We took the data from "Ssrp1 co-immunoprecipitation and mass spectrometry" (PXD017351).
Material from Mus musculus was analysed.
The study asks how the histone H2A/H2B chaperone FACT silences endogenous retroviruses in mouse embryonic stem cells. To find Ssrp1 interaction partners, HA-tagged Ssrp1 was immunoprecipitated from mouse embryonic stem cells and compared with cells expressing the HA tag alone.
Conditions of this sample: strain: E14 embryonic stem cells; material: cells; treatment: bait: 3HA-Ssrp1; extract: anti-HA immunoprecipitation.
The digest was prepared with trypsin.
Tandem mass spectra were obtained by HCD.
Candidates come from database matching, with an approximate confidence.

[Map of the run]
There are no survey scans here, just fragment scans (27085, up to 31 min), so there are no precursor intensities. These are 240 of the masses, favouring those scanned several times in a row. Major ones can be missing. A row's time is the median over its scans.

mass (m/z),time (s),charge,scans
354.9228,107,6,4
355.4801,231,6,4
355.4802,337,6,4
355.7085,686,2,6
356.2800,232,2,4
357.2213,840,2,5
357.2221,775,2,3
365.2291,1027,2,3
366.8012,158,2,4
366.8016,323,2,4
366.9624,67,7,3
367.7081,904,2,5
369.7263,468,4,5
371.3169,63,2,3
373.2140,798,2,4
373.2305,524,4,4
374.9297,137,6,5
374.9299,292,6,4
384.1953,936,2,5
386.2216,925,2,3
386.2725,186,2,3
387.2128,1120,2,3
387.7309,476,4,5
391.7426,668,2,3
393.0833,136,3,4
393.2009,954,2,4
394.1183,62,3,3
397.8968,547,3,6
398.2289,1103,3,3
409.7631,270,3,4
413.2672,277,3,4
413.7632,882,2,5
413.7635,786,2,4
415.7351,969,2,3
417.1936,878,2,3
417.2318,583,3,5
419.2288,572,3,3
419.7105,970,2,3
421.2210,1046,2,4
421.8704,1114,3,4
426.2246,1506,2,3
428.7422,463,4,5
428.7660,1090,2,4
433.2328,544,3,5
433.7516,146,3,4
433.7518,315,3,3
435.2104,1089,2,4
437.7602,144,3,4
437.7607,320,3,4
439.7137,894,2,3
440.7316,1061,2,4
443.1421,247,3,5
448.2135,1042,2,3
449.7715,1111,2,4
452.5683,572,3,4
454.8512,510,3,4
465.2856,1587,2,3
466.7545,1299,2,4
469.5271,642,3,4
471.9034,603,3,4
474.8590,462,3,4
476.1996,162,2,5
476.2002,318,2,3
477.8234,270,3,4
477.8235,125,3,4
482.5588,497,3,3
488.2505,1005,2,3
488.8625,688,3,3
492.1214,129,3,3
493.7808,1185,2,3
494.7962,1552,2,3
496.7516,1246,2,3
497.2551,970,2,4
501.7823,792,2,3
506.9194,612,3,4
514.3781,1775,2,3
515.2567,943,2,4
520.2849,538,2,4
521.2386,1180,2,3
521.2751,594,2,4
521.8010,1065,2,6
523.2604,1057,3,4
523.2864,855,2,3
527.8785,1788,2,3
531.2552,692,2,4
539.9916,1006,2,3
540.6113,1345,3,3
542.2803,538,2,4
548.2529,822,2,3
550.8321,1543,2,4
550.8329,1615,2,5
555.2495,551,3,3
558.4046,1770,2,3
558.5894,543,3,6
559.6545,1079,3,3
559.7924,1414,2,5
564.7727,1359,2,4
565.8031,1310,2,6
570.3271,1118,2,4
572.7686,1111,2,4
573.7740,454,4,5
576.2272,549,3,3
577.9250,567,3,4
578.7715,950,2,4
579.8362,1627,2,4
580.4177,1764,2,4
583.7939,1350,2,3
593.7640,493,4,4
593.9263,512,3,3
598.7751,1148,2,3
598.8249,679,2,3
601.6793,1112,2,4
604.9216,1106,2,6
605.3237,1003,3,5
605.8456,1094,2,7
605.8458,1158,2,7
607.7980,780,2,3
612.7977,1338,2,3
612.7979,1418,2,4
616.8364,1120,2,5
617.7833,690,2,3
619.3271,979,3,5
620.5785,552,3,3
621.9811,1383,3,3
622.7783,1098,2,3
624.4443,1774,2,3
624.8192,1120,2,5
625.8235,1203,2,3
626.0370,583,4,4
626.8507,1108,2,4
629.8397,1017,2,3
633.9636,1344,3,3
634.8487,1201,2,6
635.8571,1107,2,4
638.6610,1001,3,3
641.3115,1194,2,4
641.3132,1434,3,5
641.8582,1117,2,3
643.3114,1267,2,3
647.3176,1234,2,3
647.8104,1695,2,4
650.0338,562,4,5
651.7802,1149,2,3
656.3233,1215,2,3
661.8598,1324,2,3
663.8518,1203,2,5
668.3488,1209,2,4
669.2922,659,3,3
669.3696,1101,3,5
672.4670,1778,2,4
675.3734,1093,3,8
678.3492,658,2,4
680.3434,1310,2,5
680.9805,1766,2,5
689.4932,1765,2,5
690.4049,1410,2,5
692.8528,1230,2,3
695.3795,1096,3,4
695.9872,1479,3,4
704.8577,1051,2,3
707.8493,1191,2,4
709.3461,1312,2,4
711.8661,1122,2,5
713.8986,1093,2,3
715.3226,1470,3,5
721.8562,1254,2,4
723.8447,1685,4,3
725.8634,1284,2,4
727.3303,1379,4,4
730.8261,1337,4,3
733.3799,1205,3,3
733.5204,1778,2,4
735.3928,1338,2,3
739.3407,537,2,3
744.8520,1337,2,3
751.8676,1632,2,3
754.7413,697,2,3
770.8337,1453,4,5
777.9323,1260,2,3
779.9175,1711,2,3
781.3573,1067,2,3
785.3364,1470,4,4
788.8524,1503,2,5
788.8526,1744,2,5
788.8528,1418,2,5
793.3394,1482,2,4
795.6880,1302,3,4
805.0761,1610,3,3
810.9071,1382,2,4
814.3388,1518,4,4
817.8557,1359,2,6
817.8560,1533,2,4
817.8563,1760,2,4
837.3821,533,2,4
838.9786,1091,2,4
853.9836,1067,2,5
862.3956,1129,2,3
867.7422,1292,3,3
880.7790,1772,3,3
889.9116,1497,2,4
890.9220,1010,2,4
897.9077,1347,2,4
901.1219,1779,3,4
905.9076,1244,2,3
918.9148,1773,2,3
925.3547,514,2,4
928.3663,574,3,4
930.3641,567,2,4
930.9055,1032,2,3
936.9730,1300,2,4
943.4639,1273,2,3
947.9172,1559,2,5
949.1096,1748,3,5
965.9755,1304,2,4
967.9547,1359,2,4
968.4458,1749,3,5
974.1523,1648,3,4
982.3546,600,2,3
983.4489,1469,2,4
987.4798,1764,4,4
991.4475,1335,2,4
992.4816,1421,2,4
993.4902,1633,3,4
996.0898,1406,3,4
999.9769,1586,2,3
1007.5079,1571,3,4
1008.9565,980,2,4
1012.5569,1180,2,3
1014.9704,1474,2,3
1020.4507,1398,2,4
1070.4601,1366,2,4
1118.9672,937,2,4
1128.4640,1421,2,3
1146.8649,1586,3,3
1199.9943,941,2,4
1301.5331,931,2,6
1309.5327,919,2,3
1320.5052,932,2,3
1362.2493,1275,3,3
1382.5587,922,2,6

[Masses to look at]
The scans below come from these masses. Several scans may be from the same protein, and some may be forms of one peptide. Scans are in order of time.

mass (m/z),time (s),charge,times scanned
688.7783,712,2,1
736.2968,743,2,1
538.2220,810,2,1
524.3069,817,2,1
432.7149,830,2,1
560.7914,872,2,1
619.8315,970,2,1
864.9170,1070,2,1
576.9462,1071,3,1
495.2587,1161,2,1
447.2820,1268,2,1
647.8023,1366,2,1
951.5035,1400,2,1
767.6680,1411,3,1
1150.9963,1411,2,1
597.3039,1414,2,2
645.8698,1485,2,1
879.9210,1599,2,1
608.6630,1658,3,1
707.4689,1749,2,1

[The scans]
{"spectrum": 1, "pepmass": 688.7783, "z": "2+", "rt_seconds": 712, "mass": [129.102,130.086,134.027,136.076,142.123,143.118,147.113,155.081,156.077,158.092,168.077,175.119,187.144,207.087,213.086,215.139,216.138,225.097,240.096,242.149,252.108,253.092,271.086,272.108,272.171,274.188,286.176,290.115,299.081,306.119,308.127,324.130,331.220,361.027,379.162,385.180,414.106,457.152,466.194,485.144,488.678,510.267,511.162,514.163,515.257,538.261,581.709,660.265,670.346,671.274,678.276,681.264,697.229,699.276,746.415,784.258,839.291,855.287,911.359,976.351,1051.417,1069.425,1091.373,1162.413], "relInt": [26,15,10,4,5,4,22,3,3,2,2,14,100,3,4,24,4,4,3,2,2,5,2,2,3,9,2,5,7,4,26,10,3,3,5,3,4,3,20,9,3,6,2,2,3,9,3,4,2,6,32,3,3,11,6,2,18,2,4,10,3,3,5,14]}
What each peak is: y1 +K (147.113), y2 +C[+58.0055] (308.127), y3 +A (379.162), y4 +S (466.194), y6 +PD (678.276), y7 +C[+58.0055] (839.291), y8 +H (976.351), y8 2+ (488.678), y9 +D (1091.373), y10 +A (1162.413), y10 2+ (581.709), b2 +TI (215.139), b3 +A (286.176), b5 +DH (538.261), b6 +C[+58.0055] (699.276), b8 +PD (911.359), b10 +SA (1069.425), y1-H2O (129.102), y1-NH3 (130.086), y2-H2O (290.115), y6-H2O (660.265), b6-H2O (681.264), b10-H2O (1051.417), a2 (187.144), a5 (510.267), internal-PD (213.086), internal-DH-CO (225.097), internal-DH (253.092), internal-HC[+58.0055]-CO (271.086), internal-HC[+58.0055] (299.081), internal-ADH (324.130), internal-DHC[+58.0055] (414.106), internal-ADHC[+58.0055] (485.144), internal-DHC[+58.0055]P (511.162)
Peptide call: TIADHC[+58.0055]PDSAC[+58.0055]K (90%)

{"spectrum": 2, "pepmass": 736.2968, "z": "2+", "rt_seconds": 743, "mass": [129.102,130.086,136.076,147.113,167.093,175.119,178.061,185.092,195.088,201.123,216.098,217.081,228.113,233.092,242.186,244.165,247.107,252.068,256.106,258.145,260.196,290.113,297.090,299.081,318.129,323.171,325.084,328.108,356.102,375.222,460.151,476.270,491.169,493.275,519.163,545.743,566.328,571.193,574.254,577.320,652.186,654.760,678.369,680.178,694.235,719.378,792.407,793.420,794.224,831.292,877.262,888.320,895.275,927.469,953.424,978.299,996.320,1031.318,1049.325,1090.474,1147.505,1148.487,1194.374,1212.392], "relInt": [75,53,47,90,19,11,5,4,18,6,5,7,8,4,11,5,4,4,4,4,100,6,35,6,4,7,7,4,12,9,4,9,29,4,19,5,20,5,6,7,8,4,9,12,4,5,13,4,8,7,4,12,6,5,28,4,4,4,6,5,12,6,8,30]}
What each peak is: y1 +K (147.113), y2 +I (260.196), y3 +D (375.222), y4 +T (476.270), y5 +T (577.320), y6 +T (678.369), y7 +N (792.407), y8 +C[+58.0055] (953.424), y9 +H (1090.474), y9 2+ (545.743), y10 +G (1147.505), y10 2+ (574.254), y11 2+ +C[+58.0055] (654.760), b2 +YC[+58.0055] (325.084), b4 +GH (519.163), b5 +C[+58.0055] (680.178), b6 +N (794.224), b7 +T (895.275), b8 +T (996.320), b10 +TD (1212.392), y1-H2O (129.102), y1-NH3 (130.086), y2-H2O (242.186), b7-H2O (877.262), b8-H2O (978.299), b10-H2O (1194.374), a2 (297.090), a4 (491.169), a5 (652.186), internal-GH-CO (167.093), internal-GH (195.088), internal-NT (216.098), internal-TD (217.081), internal-HC[+58.0055] (299.081), internal-TTD (318.129), internal-C[+58.0055]GH (356.102), imm. Y (136.076)
Peptide call: YC[+58.0055]GHC[+58.0055]NTTTDIK (90%)

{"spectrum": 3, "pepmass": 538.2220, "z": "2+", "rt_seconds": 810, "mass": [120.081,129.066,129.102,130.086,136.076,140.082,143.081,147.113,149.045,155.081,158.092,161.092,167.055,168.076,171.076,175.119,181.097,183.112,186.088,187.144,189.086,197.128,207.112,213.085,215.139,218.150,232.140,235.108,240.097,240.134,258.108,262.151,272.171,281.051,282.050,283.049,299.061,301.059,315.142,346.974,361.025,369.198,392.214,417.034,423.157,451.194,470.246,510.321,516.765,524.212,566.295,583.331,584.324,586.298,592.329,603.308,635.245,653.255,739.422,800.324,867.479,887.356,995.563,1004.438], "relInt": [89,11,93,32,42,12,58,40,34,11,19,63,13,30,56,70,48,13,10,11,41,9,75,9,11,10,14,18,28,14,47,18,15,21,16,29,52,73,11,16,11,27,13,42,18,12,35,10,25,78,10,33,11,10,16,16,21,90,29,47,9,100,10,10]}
What each peak is: y1 +R (175.119), y2 +S (262.151), y4 +TC[+58.0055] (524.212), y5 +E (653.255), y6 +F (800.324), y7 +S (887.356), b2 +ST (189.086), y1-NH3 (158.092), y5-H2O (635.245), b2-H2O (171.076), b3-H2O (258.108), a2 (161.092), imm. F (120.081)
Peptide call: STSFETC[+58.0055]SR (90%)

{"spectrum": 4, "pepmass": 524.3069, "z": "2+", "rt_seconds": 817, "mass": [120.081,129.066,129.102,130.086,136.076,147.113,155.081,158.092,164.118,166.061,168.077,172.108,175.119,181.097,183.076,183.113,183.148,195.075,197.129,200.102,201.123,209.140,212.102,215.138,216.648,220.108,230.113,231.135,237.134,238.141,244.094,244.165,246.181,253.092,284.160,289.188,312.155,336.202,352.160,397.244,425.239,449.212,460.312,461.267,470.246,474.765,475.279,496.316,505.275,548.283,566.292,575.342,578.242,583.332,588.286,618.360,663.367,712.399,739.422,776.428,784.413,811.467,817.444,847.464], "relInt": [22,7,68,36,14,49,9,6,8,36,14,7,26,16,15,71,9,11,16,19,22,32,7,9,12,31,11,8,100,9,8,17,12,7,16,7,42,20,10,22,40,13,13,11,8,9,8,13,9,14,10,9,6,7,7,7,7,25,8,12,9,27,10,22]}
What each peak is: y1 +K (147.113), y2 +V (246.181), y4 +LT (460.312), y5 +D (575.342), y6 +H (712.399), y7 +V (811.467), y8 2+ +H (474.765), b2 +VH (237.134), b3 +V (336.202), b5 +HD (588.286), y1-H2O (129.102), y1-NH3 (130.086), b7-H2O (784.413), a2 (209.140), internal-VHD (352.160), b2 isotope (238.141)
Peptide call: VHVHDLTVK (90%)
Apparently also in the isolation window: AQASAISVGSR, charge 2, m/z 523.78; its peaks: y1 (175.119), b2 (200.102), y5 (505.275), y6 (618.360), y8 (776.428), y9 (847.464)

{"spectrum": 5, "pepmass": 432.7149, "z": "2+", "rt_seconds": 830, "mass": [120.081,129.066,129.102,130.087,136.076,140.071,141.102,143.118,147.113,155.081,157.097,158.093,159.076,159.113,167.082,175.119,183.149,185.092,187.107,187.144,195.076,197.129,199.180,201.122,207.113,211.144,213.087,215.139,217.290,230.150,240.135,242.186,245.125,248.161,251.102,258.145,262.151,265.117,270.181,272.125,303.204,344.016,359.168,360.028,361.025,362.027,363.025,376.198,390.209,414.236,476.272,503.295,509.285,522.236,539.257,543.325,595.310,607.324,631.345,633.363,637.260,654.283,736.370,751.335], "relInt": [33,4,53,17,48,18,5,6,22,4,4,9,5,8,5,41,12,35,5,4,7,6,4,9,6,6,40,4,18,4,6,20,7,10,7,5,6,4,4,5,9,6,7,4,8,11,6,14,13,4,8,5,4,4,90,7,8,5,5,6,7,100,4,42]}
What each peak is: y1 +R (175.119), y2 +S (262.151), y3 +N (376.198), y4 +Y (539.257), y5 +D (654.283), y6 +P (751.335), b2 +LP (211.144), y1-NH3 (158.093), y2-NH3 (245.125), y3-NH3 (359.168), y5-NH3 (637.260), a2 (183.149), internal-PD-CO (185.092), internal-PD (213.087), imm. Y (136.076)
Peptide call: LPDYNSR (99%)

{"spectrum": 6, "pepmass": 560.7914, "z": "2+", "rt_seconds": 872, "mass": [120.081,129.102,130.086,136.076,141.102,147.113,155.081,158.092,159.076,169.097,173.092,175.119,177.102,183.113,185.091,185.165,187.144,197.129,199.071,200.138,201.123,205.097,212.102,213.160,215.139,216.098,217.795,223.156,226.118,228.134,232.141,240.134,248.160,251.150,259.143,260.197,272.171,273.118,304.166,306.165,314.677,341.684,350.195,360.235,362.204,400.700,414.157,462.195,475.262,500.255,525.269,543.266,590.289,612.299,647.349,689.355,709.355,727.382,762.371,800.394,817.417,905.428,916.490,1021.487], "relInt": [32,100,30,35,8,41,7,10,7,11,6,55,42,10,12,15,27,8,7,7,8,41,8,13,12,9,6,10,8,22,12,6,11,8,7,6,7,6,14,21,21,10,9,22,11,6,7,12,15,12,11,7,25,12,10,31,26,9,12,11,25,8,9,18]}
What each peak is: y1 +K (147.113), y3 +GR (360.235), y4 +D (475.262), y5 +D (590.289), y6 +V (689.355), y7 +Q (817.417), y8 +V (916.490), b2 +GF (205.097), b3 +V (304.166), y1-H2O (129.102), y1-NH3 (130.086), y7-NH3 (800.394), y7-NH3 2+ (400.700), a2 (177.102), imm. F (120.081)
Peptide call: GFVQVDDGRK (99%)

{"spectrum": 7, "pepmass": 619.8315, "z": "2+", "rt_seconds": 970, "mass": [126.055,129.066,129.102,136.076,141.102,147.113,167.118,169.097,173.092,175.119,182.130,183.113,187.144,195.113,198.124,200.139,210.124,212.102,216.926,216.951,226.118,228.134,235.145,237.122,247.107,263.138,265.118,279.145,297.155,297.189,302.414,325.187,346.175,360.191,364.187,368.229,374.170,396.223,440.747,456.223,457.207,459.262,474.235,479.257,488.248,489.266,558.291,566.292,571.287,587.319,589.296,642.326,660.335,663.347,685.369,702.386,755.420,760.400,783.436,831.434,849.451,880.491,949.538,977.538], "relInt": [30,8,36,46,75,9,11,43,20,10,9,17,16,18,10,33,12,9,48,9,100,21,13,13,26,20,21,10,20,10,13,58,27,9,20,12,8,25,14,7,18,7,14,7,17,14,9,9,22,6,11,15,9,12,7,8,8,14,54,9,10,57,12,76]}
What each peak is: no ion series assigned
Peptide call: unassigned

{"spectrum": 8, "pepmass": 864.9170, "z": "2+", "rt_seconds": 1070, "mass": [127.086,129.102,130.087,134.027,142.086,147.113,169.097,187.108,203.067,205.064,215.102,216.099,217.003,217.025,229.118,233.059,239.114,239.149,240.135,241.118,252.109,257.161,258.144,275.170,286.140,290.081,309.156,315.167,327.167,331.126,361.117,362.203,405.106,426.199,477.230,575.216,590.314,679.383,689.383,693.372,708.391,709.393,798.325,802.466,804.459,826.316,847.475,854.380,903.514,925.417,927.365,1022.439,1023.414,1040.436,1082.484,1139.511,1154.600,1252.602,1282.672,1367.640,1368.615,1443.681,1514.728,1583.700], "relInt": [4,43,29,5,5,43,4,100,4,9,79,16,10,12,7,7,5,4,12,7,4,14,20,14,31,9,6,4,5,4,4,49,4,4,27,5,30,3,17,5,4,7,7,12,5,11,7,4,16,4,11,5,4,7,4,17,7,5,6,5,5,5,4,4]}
What each peak is: y1 +K (147.113), y2 +Q (275.170), y3 +S (362.203), y4 +D (477.230), y5 +L (590.314), y6 +V (689.383), y7 +L (802.466), y8 +T (903.514), y12 (1282.672), y13 +C[+58.0055] (1443.681), y14 +A (1514.728), b2 +DV (215.102), b3 +A (286.140), b6 +C[+58.0055]GA (575.216), b8 +NH (826.316), b9 +T (927.365), b10 +L (1040.436), b11 +V (1139.511), b12 +L (1252.602), y1-H2O (129.102), y1-NH3 (130.087), y2-H2O (257.161), b10-H2O (1022.439), b10-NH3 (1023.414), a2 (187.108), a3 (258.144), a8 (798.325), internal-DS (203.067), internal-AC[+58.0055]-CO (205.064), internal-SQ (216.099), internal-LD (229.118), internal-AC[+58.0055] (233.059), internal-HT (239.114), internal-NH (252.109), internal-AC[+58.0055]G (290.081), internal-DSQ (331.126), internal-AC[+58.0055]GA (361.117)
Peptide call: DVAC[+58.0055]GANHTLVLDSQK (90%)

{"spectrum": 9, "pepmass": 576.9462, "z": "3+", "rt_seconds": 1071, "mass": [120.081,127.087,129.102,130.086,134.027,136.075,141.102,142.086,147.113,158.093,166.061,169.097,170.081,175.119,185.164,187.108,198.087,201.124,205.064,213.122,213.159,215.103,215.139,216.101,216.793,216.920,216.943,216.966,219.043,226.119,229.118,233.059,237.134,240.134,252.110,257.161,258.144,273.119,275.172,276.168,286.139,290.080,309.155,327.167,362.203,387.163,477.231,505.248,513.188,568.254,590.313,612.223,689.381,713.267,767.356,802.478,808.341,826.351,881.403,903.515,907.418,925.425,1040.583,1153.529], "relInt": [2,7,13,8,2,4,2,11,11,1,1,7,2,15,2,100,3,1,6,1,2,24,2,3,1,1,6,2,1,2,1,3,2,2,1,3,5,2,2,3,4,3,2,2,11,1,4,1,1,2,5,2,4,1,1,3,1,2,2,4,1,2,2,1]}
Same neutral mass as scan 8, in a different charge state and at about the same time. The peaks in common include that scan's y1, y2, y3, y4, y5, y6, y7 and y8.
What each peak is: y1 +K (147.113), y2 +Q (275.172), y3 +S (362.203), y4 +D (477.231), y5 +L (590.313), y6 +V (689.381), y7 +L (802.478), y8 +T (903.515), y9 +H (1040.583), b2 +DV (215.103), b3 +A (286.139), y1-H2O (129.102), y1-NH3 (130.086), y2-H2O (257.161), a2 (187.108), a3 (258.144), internal-LV-CO (185.164), internal-LD-CO (201.124), internal-AC[+58.0055]-CO (205.064), internal-LV (213.159), internal-TL (215.139), internal-C[+58.0055]G (219.043), internal-LD (229.118), internal-AC[+58.0055] (233.059), internal-NH (252.110), internal-AC[+58.0055]G (290.080)
Peptide call: DVAC[+58.0055]GANHTLVLDSQK (90%)

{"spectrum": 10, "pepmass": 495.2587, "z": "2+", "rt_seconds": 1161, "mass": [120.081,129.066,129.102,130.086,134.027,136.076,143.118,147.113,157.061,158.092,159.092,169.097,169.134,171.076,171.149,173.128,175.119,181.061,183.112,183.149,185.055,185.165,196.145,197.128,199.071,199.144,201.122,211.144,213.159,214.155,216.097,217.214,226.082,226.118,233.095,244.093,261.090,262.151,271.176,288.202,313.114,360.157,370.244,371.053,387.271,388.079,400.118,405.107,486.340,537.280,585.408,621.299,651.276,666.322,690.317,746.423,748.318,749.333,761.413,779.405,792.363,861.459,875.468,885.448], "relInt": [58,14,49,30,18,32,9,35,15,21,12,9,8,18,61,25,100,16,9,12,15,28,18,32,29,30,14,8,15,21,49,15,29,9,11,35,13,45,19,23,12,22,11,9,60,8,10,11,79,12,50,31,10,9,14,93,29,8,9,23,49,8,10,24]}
What each peak is: y1 +R (175.119), y2 +I (288.202), y3 +V (387.271), y4 +V (486.340), y5 +V (585.408), y6 +C[+58.0055] (746.423), y7 +E (875.468), b2 +NE (244.093), b3 +C[+58.0055] (405.107), y1-NH3 (158.092), y2-NH3 (271.176), y3-NH3 (370.244), b2-H2O (226.082), b3-NH3 (388.079), a2 (216.097), internal-C[+58.0055]VV (360.157)
Peptide call: NEC[+58.0055]VVVIR (90%)

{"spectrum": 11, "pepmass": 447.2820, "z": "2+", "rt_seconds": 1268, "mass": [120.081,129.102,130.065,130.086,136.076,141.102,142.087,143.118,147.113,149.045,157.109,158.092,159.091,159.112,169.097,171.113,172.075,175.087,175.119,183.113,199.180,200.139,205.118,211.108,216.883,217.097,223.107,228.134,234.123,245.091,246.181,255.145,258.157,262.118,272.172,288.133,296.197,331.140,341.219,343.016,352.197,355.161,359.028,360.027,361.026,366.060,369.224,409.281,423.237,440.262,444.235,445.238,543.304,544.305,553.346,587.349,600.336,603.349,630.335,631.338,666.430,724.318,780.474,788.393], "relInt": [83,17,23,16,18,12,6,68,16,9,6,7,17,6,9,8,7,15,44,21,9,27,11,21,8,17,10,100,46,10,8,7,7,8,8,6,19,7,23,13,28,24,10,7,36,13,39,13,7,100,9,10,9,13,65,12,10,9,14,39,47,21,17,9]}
What each peak is: y1 +R (175.119), y2 +P (272.172), y3 +P (369.224), y4 +A (440.262), y5 +I (553.346), y6 +L (666.430), y7 +N (780.474), b2 +IN (228.134), b3 +L (341.219), y1-H2O (157.109), y1-NH3 (158.092), y2-NH3 (255.145), y3-NH3 (352.197), y4-NH3 (423.237), b2-NH3 (211.108), a2 (200.139), internal-AP-CO (141.102), internal-AP (169.097)
Peptide call: INLIAPPR (99%)

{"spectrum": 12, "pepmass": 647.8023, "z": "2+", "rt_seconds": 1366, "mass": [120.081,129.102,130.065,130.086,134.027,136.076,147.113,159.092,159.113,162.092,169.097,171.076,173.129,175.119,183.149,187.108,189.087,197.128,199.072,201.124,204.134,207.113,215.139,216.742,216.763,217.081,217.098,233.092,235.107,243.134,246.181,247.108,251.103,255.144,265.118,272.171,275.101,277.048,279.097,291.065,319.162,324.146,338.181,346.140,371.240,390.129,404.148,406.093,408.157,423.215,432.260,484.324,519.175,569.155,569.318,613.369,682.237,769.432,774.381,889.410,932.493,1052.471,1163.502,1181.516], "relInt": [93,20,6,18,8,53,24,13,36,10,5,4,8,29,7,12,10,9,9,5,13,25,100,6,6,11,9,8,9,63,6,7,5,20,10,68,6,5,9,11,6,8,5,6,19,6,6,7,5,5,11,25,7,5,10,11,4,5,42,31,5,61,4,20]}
What each peak is: y1 +R (175.119), y2 +P (272.171), y3 +V (371.240), y4 +L (484.324), y5 +E (613.369), y6 +C[+58.0055] (774.381), y7 +D (889.410), y8 +Y (1052.471), y9 +E (1181.516), b2 +IE (243.134), b5 +YDC[+58.0055] (682.237), y2-NH3 (255.144), y9-H2O (1163.502), a2 (215.139), internal-VP (197.128), internal-YD-CO (251.103), internal-DC[+58.0055] (277.048), internal-YD (279.097), internal-C[+58.0055]E (291.065), internal-C[+58.0055]EL (404.148), internal-DC[+58.0055]E (406.093), internal-DC[+58.0055]EL (519.175), internal-EYDC[+58.0055] (569.155), imm. Y (136.076)
Peptide call: IEYDC[+58.0055]ELVPR (90%)

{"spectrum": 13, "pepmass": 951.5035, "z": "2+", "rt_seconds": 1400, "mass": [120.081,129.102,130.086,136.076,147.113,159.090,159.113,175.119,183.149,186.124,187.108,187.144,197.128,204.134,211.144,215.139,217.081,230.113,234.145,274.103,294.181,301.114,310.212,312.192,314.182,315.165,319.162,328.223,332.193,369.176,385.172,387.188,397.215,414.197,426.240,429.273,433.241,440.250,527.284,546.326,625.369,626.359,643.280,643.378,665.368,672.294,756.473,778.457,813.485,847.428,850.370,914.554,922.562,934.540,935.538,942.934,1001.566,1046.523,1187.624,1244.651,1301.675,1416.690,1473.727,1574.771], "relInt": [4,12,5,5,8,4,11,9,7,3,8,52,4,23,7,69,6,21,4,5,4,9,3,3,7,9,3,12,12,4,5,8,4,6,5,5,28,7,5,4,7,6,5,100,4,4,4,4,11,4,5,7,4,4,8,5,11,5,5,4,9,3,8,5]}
What each peak is: y1 +K (147.113), y2 +G (204.134), y3 +Q (332.193), y4 +T (433.241), y5 +L (546.326), y6 +P (643.378), y8 +GL (813.485), y10 +ST (1001.566), y12 +GE (1187.624), y13 +G (1244.651), y14 +G (1301.675), y15 +D (1416.690), y16 +G (1473.727), y17 +T (1574.771), b2 +TL (215.139), b3 +L (328.223), b4 +T (429.273), y1-H2O (129.102), y1-NH3 (130.086), y2-H2O (186.124), y2-NH3 (187.108), y3-H2O (314.182), y3-NH3 (315.165), y6-H2O (625.369), y6-NH3 (626.359), b2-H2O (197.128), b3-H2O (310.212), a2 (187.144), internal-LP-CO (183.149), internal-LP (211.144), internal-ES (217.081), internal-TQ (230.113), internal-TGD (274.103), internal-PLT-H2O (294.181), internal-GGGE (301.114), internal-PLT (312.192), internal-LTGD (387.188), internal-PLTQ (440.250)
Peptide call: TLLTGDGGGESTGLPLTQGK (90%)

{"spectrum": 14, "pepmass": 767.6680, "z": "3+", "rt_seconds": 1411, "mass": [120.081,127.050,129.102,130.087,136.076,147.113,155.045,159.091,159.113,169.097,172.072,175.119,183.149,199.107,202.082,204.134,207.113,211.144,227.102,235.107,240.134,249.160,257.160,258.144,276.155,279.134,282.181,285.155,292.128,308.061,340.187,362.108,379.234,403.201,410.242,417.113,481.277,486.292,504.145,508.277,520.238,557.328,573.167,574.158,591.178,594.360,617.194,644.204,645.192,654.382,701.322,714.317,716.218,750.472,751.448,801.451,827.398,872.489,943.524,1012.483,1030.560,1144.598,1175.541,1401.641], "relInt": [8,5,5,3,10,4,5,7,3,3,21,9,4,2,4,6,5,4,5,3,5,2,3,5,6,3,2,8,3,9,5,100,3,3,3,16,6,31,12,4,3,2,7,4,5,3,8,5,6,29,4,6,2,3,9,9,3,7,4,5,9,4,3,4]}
What each peak is: y1 +K (147.113), y2 +G (204.134), y5 +NSD (520.238), y7 +GH (714.317), y8 +L (827.398), y10 +GQ (1012.483), y11 +Y (1175.541), y13 +PE (1401.641), y13 2+ (701.322), b2 +GN (172.072), b3 +L (285.155), y1-H2O (129.102), y1-NH3 (130.087), b2-NH3 (155.045), a3 (257.160), imm. F (120.081), imm. Y (136.076)
Peptide call: GNLYSFGC[+58.0055]PEYGQLGHNSDGK (90%)

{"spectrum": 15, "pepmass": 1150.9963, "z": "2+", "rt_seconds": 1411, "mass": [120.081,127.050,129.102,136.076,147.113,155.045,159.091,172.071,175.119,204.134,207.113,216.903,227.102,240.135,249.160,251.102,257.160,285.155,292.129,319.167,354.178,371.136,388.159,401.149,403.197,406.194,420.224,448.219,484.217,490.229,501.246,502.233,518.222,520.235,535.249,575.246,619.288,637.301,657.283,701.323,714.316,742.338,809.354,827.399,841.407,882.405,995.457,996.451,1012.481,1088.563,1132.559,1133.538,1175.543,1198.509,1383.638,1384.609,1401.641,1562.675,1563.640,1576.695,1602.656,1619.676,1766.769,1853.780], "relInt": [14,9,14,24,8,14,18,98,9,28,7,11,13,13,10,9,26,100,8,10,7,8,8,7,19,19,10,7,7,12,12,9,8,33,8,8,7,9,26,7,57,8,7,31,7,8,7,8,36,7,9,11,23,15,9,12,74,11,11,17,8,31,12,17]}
The same neutral mass as scan 14, at another charge and at about the same time. The peaks in common include that scan's y2, y5, y7, y8, y10, y11, y13 and y13 2+.
What each peak is: y1 +K (147.113), y2 +G (204.134), y4 +SD (406.194), y5 +N (520.235), y7 +GH (714.316), y8 +L (827.399), y10 +GQ (1012.481), y11 +Y (1175.543), y13 +PE (1401.641), y13 2+ (701.323), y15 +GC[+58.0055] (1619.676), y17 +SF (1853.780), b2 +GN (172.071), b3 +L (285.155), b4 +Y (448.219), b5 +S (535.249), y1-H2O (129.102), y10-NH3 (995.457), y13-H2O (1383.638), y13-NH3 (1384.609), y15-NH3 (1602.656), b2-NH3 (155.045), b5-NH3 (518.222), a3 (257.160), a4 (420.224), internal-PE (227.102), internal-YS (251.102), internal-SFG (292.129), internal-PEYGQ (575.246), imm. F (120.081), imm. Y (136.076)
Peptide call: GNLYSFGC[+58.0055]PEYGQLGHNSDGK (90%)

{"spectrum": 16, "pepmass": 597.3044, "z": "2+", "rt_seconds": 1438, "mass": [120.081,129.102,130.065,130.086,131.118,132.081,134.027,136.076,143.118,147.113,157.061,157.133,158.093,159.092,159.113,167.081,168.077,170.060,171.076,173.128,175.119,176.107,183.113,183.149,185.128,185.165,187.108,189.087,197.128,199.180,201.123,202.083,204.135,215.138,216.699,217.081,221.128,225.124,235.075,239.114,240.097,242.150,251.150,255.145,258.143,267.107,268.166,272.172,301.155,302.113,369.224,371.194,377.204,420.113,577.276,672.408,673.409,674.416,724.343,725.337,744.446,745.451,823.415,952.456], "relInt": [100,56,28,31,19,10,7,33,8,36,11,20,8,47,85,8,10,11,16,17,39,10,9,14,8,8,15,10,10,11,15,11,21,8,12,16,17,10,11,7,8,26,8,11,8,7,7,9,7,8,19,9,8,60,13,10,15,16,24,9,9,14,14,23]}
What each peak is: y1 +R (175.119), y5 (577.276), y6 +F (724.343), y7 +V (823.415), y8 +E (952.456), b2 +LQ (242.150), b3 +E (371.194), y1-NH3 (158.093), b2-NH3 (225.124), imm. F (120.081)
Peptide call: LQEVFGC[+58.0055]AIR (90%)

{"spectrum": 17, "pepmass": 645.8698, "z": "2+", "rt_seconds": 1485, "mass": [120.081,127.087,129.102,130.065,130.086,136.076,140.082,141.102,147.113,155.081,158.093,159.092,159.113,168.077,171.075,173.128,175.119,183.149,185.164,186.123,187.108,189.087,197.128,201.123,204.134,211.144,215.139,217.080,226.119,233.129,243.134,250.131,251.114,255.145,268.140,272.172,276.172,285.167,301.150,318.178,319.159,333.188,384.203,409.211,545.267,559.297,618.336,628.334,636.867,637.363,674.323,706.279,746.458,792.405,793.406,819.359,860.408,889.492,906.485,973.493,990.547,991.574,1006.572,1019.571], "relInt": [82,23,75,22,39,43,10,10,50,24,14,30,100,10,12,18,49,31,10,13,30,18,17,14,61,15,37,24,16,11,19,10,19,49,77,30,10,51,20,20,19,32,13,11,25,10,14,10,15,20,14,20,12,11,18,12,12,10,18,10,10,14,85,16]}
What each peak is: y1 +R (175.119), y2 +P (272.172), y6 (746.458), y8 +PY (1006.572), b2 +QR (285.167), b6 (793.406), b7 +L (906.485), b8 +L (1019.571), y1-NH3 (158.093), y2-NH3 (255.145), b2-NH3 (268.140), a8 (991.574), prec-H2O 2+ (636.867), prec-NH3 2+ (637.363), imm. F (120.081), imm. Y (136.076)
Peptide call: QRPYTFLLPR (99%)

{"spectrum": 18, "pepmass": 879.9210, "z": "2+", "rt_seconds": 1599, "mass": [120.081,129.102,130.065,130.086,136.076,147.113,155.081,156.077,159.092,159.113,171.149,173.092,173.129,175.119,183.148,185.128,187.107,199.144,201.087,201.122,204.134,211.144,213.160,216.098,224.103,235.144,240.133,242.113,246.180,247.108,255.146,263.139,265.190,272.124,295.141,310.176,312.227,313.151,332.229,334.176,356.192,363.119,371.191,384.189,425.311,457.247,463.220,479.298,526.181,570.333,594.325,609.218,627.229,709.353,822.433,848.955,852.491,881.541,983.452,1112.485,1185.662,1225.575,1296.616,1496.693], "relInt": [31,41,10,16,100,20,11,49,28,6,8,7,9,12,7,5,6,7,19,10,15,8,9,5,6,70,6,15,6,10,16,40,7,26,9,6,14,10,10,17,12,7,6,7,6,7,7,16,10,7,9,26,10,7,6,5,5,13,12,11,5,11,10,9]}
What each peak is: y1 +K (147.113), y2 +G (204.134), y3 +K (332.229), y4 +F (479.298), y5 +D (594.325), y6 +D (709.353), y7 +L (822.433), y8 +C[+58.0055] (983.452), y9 +E (1112.485), y10 +L (1225.575), y11 +A (1296.616), y13 +AE (1496.693), b2 +YV (263.139), b3 +A (334.176), b4 +E (463.220), y1-H2O (129.102), y1-NH3 (130.086), y2-NH3 (187.107), a2 (235.144), internal-AE-CO (173.092), internal-AL (185.128), internal-AE (201.087), internal-AEA (272.124), internal-VAEA (371.191), imm. F (120.081), imm. Y (136.076)
Peptide call: YVAEALEC[+58.0055]LDDFKGK (90%)

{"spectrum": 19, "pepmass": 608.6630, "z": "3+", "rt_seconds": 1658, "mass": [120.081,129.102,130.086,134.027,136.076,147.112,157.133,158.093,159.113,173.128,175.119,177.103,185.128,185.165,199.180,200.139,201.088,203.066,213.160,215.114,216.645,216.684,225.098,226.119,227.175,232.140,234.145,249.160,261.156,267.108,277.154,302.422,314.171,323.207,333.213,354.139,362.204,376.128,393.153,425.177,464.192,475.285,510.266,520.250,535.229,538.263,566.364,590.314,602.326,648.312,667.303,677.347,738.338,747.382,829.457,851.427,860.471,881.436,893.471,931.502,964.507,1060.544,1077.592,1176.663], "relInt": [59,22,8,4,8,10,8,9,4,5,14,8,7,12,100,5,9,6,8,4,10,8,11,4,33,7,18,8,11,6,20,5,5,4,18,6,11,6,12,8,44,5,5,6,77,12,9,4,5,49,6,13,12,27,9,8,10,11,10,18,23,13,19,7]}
What each peak is: y1 +R (175.119), y2 +G (232.140), y3 +C[+58.0055] (393.153), y4 +A (464.192), y5 +A (535.229), y6 +L (648.312), y7 +V (747.382), y8 +I (860.471), y9 +A (931.502), y10 +E (1060.544), b2 +LI (227.175), b8 (893.471), b9 +A (964.507), b10 +I (1077.592), b11 +V (1176.663), y1-NH3 (158.093), y2-NH3 (215.114), y3-NH3 (376.128), a2 (199.180), internal-AL-CO (157.133), internal-AL (185.128), internal-IV-CO (185.165), internal-EA (201.088), internal-IV (213.160), internal-SH (225.098), internal-HE (267.108), internal-IEA (314.171), internal-SHE (354.139), internal-SHEA (425.177)
Peptide call: LIEALSHEAIVLAAC[+58.0055]GR (90%)

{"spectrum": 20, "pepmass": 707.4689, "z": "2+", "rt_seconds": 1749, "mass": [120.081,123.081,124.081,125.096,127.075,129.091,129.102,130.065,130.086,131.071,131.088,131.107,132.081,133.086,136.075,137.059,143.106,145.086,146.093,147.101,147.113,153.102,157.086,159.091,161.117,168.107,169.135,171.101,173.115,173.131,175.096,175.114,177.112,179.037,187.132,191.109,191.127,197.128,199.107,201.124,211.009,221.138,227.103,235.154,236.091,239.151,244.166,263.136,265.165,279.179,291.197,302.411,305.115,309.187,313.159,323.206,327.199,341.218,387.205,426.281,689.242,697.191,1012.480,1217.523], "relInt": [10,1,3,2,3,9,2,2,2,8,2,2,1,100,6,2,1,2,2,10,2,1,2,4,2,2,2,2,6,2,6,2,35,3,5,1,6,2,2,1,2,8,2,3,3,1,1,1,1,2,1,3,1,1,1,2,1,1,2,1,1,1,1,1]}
What each peak is: no ion series assigned
Peptide call: unknown

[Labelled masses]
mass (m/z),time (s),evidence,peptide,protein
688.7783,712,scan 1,TIADHC[+58.0055]PDSAC[+58.0055]K,Ctnna1
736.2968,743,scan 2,YC[+58.0055]GHC[+58.0055]NTTTDIK,Wdtc1
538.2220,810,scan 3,STSFETC[+58.0055]SR,Mprip
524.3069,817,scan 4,VHVHDLTVK,Wdtc1
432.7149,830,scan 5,LPDYNSR,Wdtc1
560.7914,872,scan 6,GFVQVDDGRK,Rars1
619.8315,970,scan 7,unknown,-
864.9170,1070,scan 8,DVAC[+58.0055]GANHTLVLDSQK,Rcc2
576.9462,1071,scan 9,DVAC[+58.0055]GANHTLVLDSQK,Rcc2
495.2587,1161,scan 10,NEC[+58.0055]VVVIR,Eif2s1
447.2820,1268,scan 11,INLIAPPR,Eif2s1
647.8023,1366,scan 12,IEYDC[+58.0055]ELVPR,Rcc2
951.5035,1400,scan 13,TLLTGDGGGESTGLPLTQGK,Mprip
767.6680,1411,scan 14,GNLYSFGC[+58.0055]PEYGQLGHNSDGK,Rcc2
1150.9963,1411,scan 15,GNLYSFGC[+58.0055]PEYGQLGHNSDGK,Rcc2
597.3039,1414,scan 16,LQEVFGC[+58.0055]AIR,Rars1
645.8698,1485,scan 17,QRPYTFLLPR,Wdtc1
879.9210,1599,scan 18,YVAEALEC[+58.0055]LDDFKGK,Wdtc1
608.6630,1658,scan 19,LIEALSHEAIVLAAC[+58.0055]GR,Rcc2
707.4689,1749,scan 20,unknown,-

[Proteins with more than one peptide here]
- Scans 2, 4, 5, 17 and 18: 5 peptides of WD and tetratricopeptide repeats protein 1 (Wdtc1, Q80ZK9). These scans cover residues 116-124, 259-265, 301-310, 447-461 and 530-541 of its 677 residues.
- Scans 3 and 13: 2 peptides of Myosin phosphatase Rho-interacting protein (Mprip, P97434). These scans cover residues 500-508 and 877-896 of its 1024 residues.
- Scans 6 and 16: 2 peptides of Arginine--tRNA ligase, cytoplasmic (Rars1, Q9D0I9). These scans cover residues 80-89 and 353-362 of its 660 residues.
- Scans 8, 9, 12, 14, 15 and 19: 4 peptides of Protein RCC2 (Rcc2, Q8BK67). These scans cover residues 193-209, 271-291, 299-308 and 332-347 of its 520 residues.
- Scans 10 and 11: 2 peptides of Eukaryotic translation initiation factor 2 subunit 1 (Eif2s1, Q6ZWX6). These scans cover residues 68-75 and 227-234 of its 315 residues.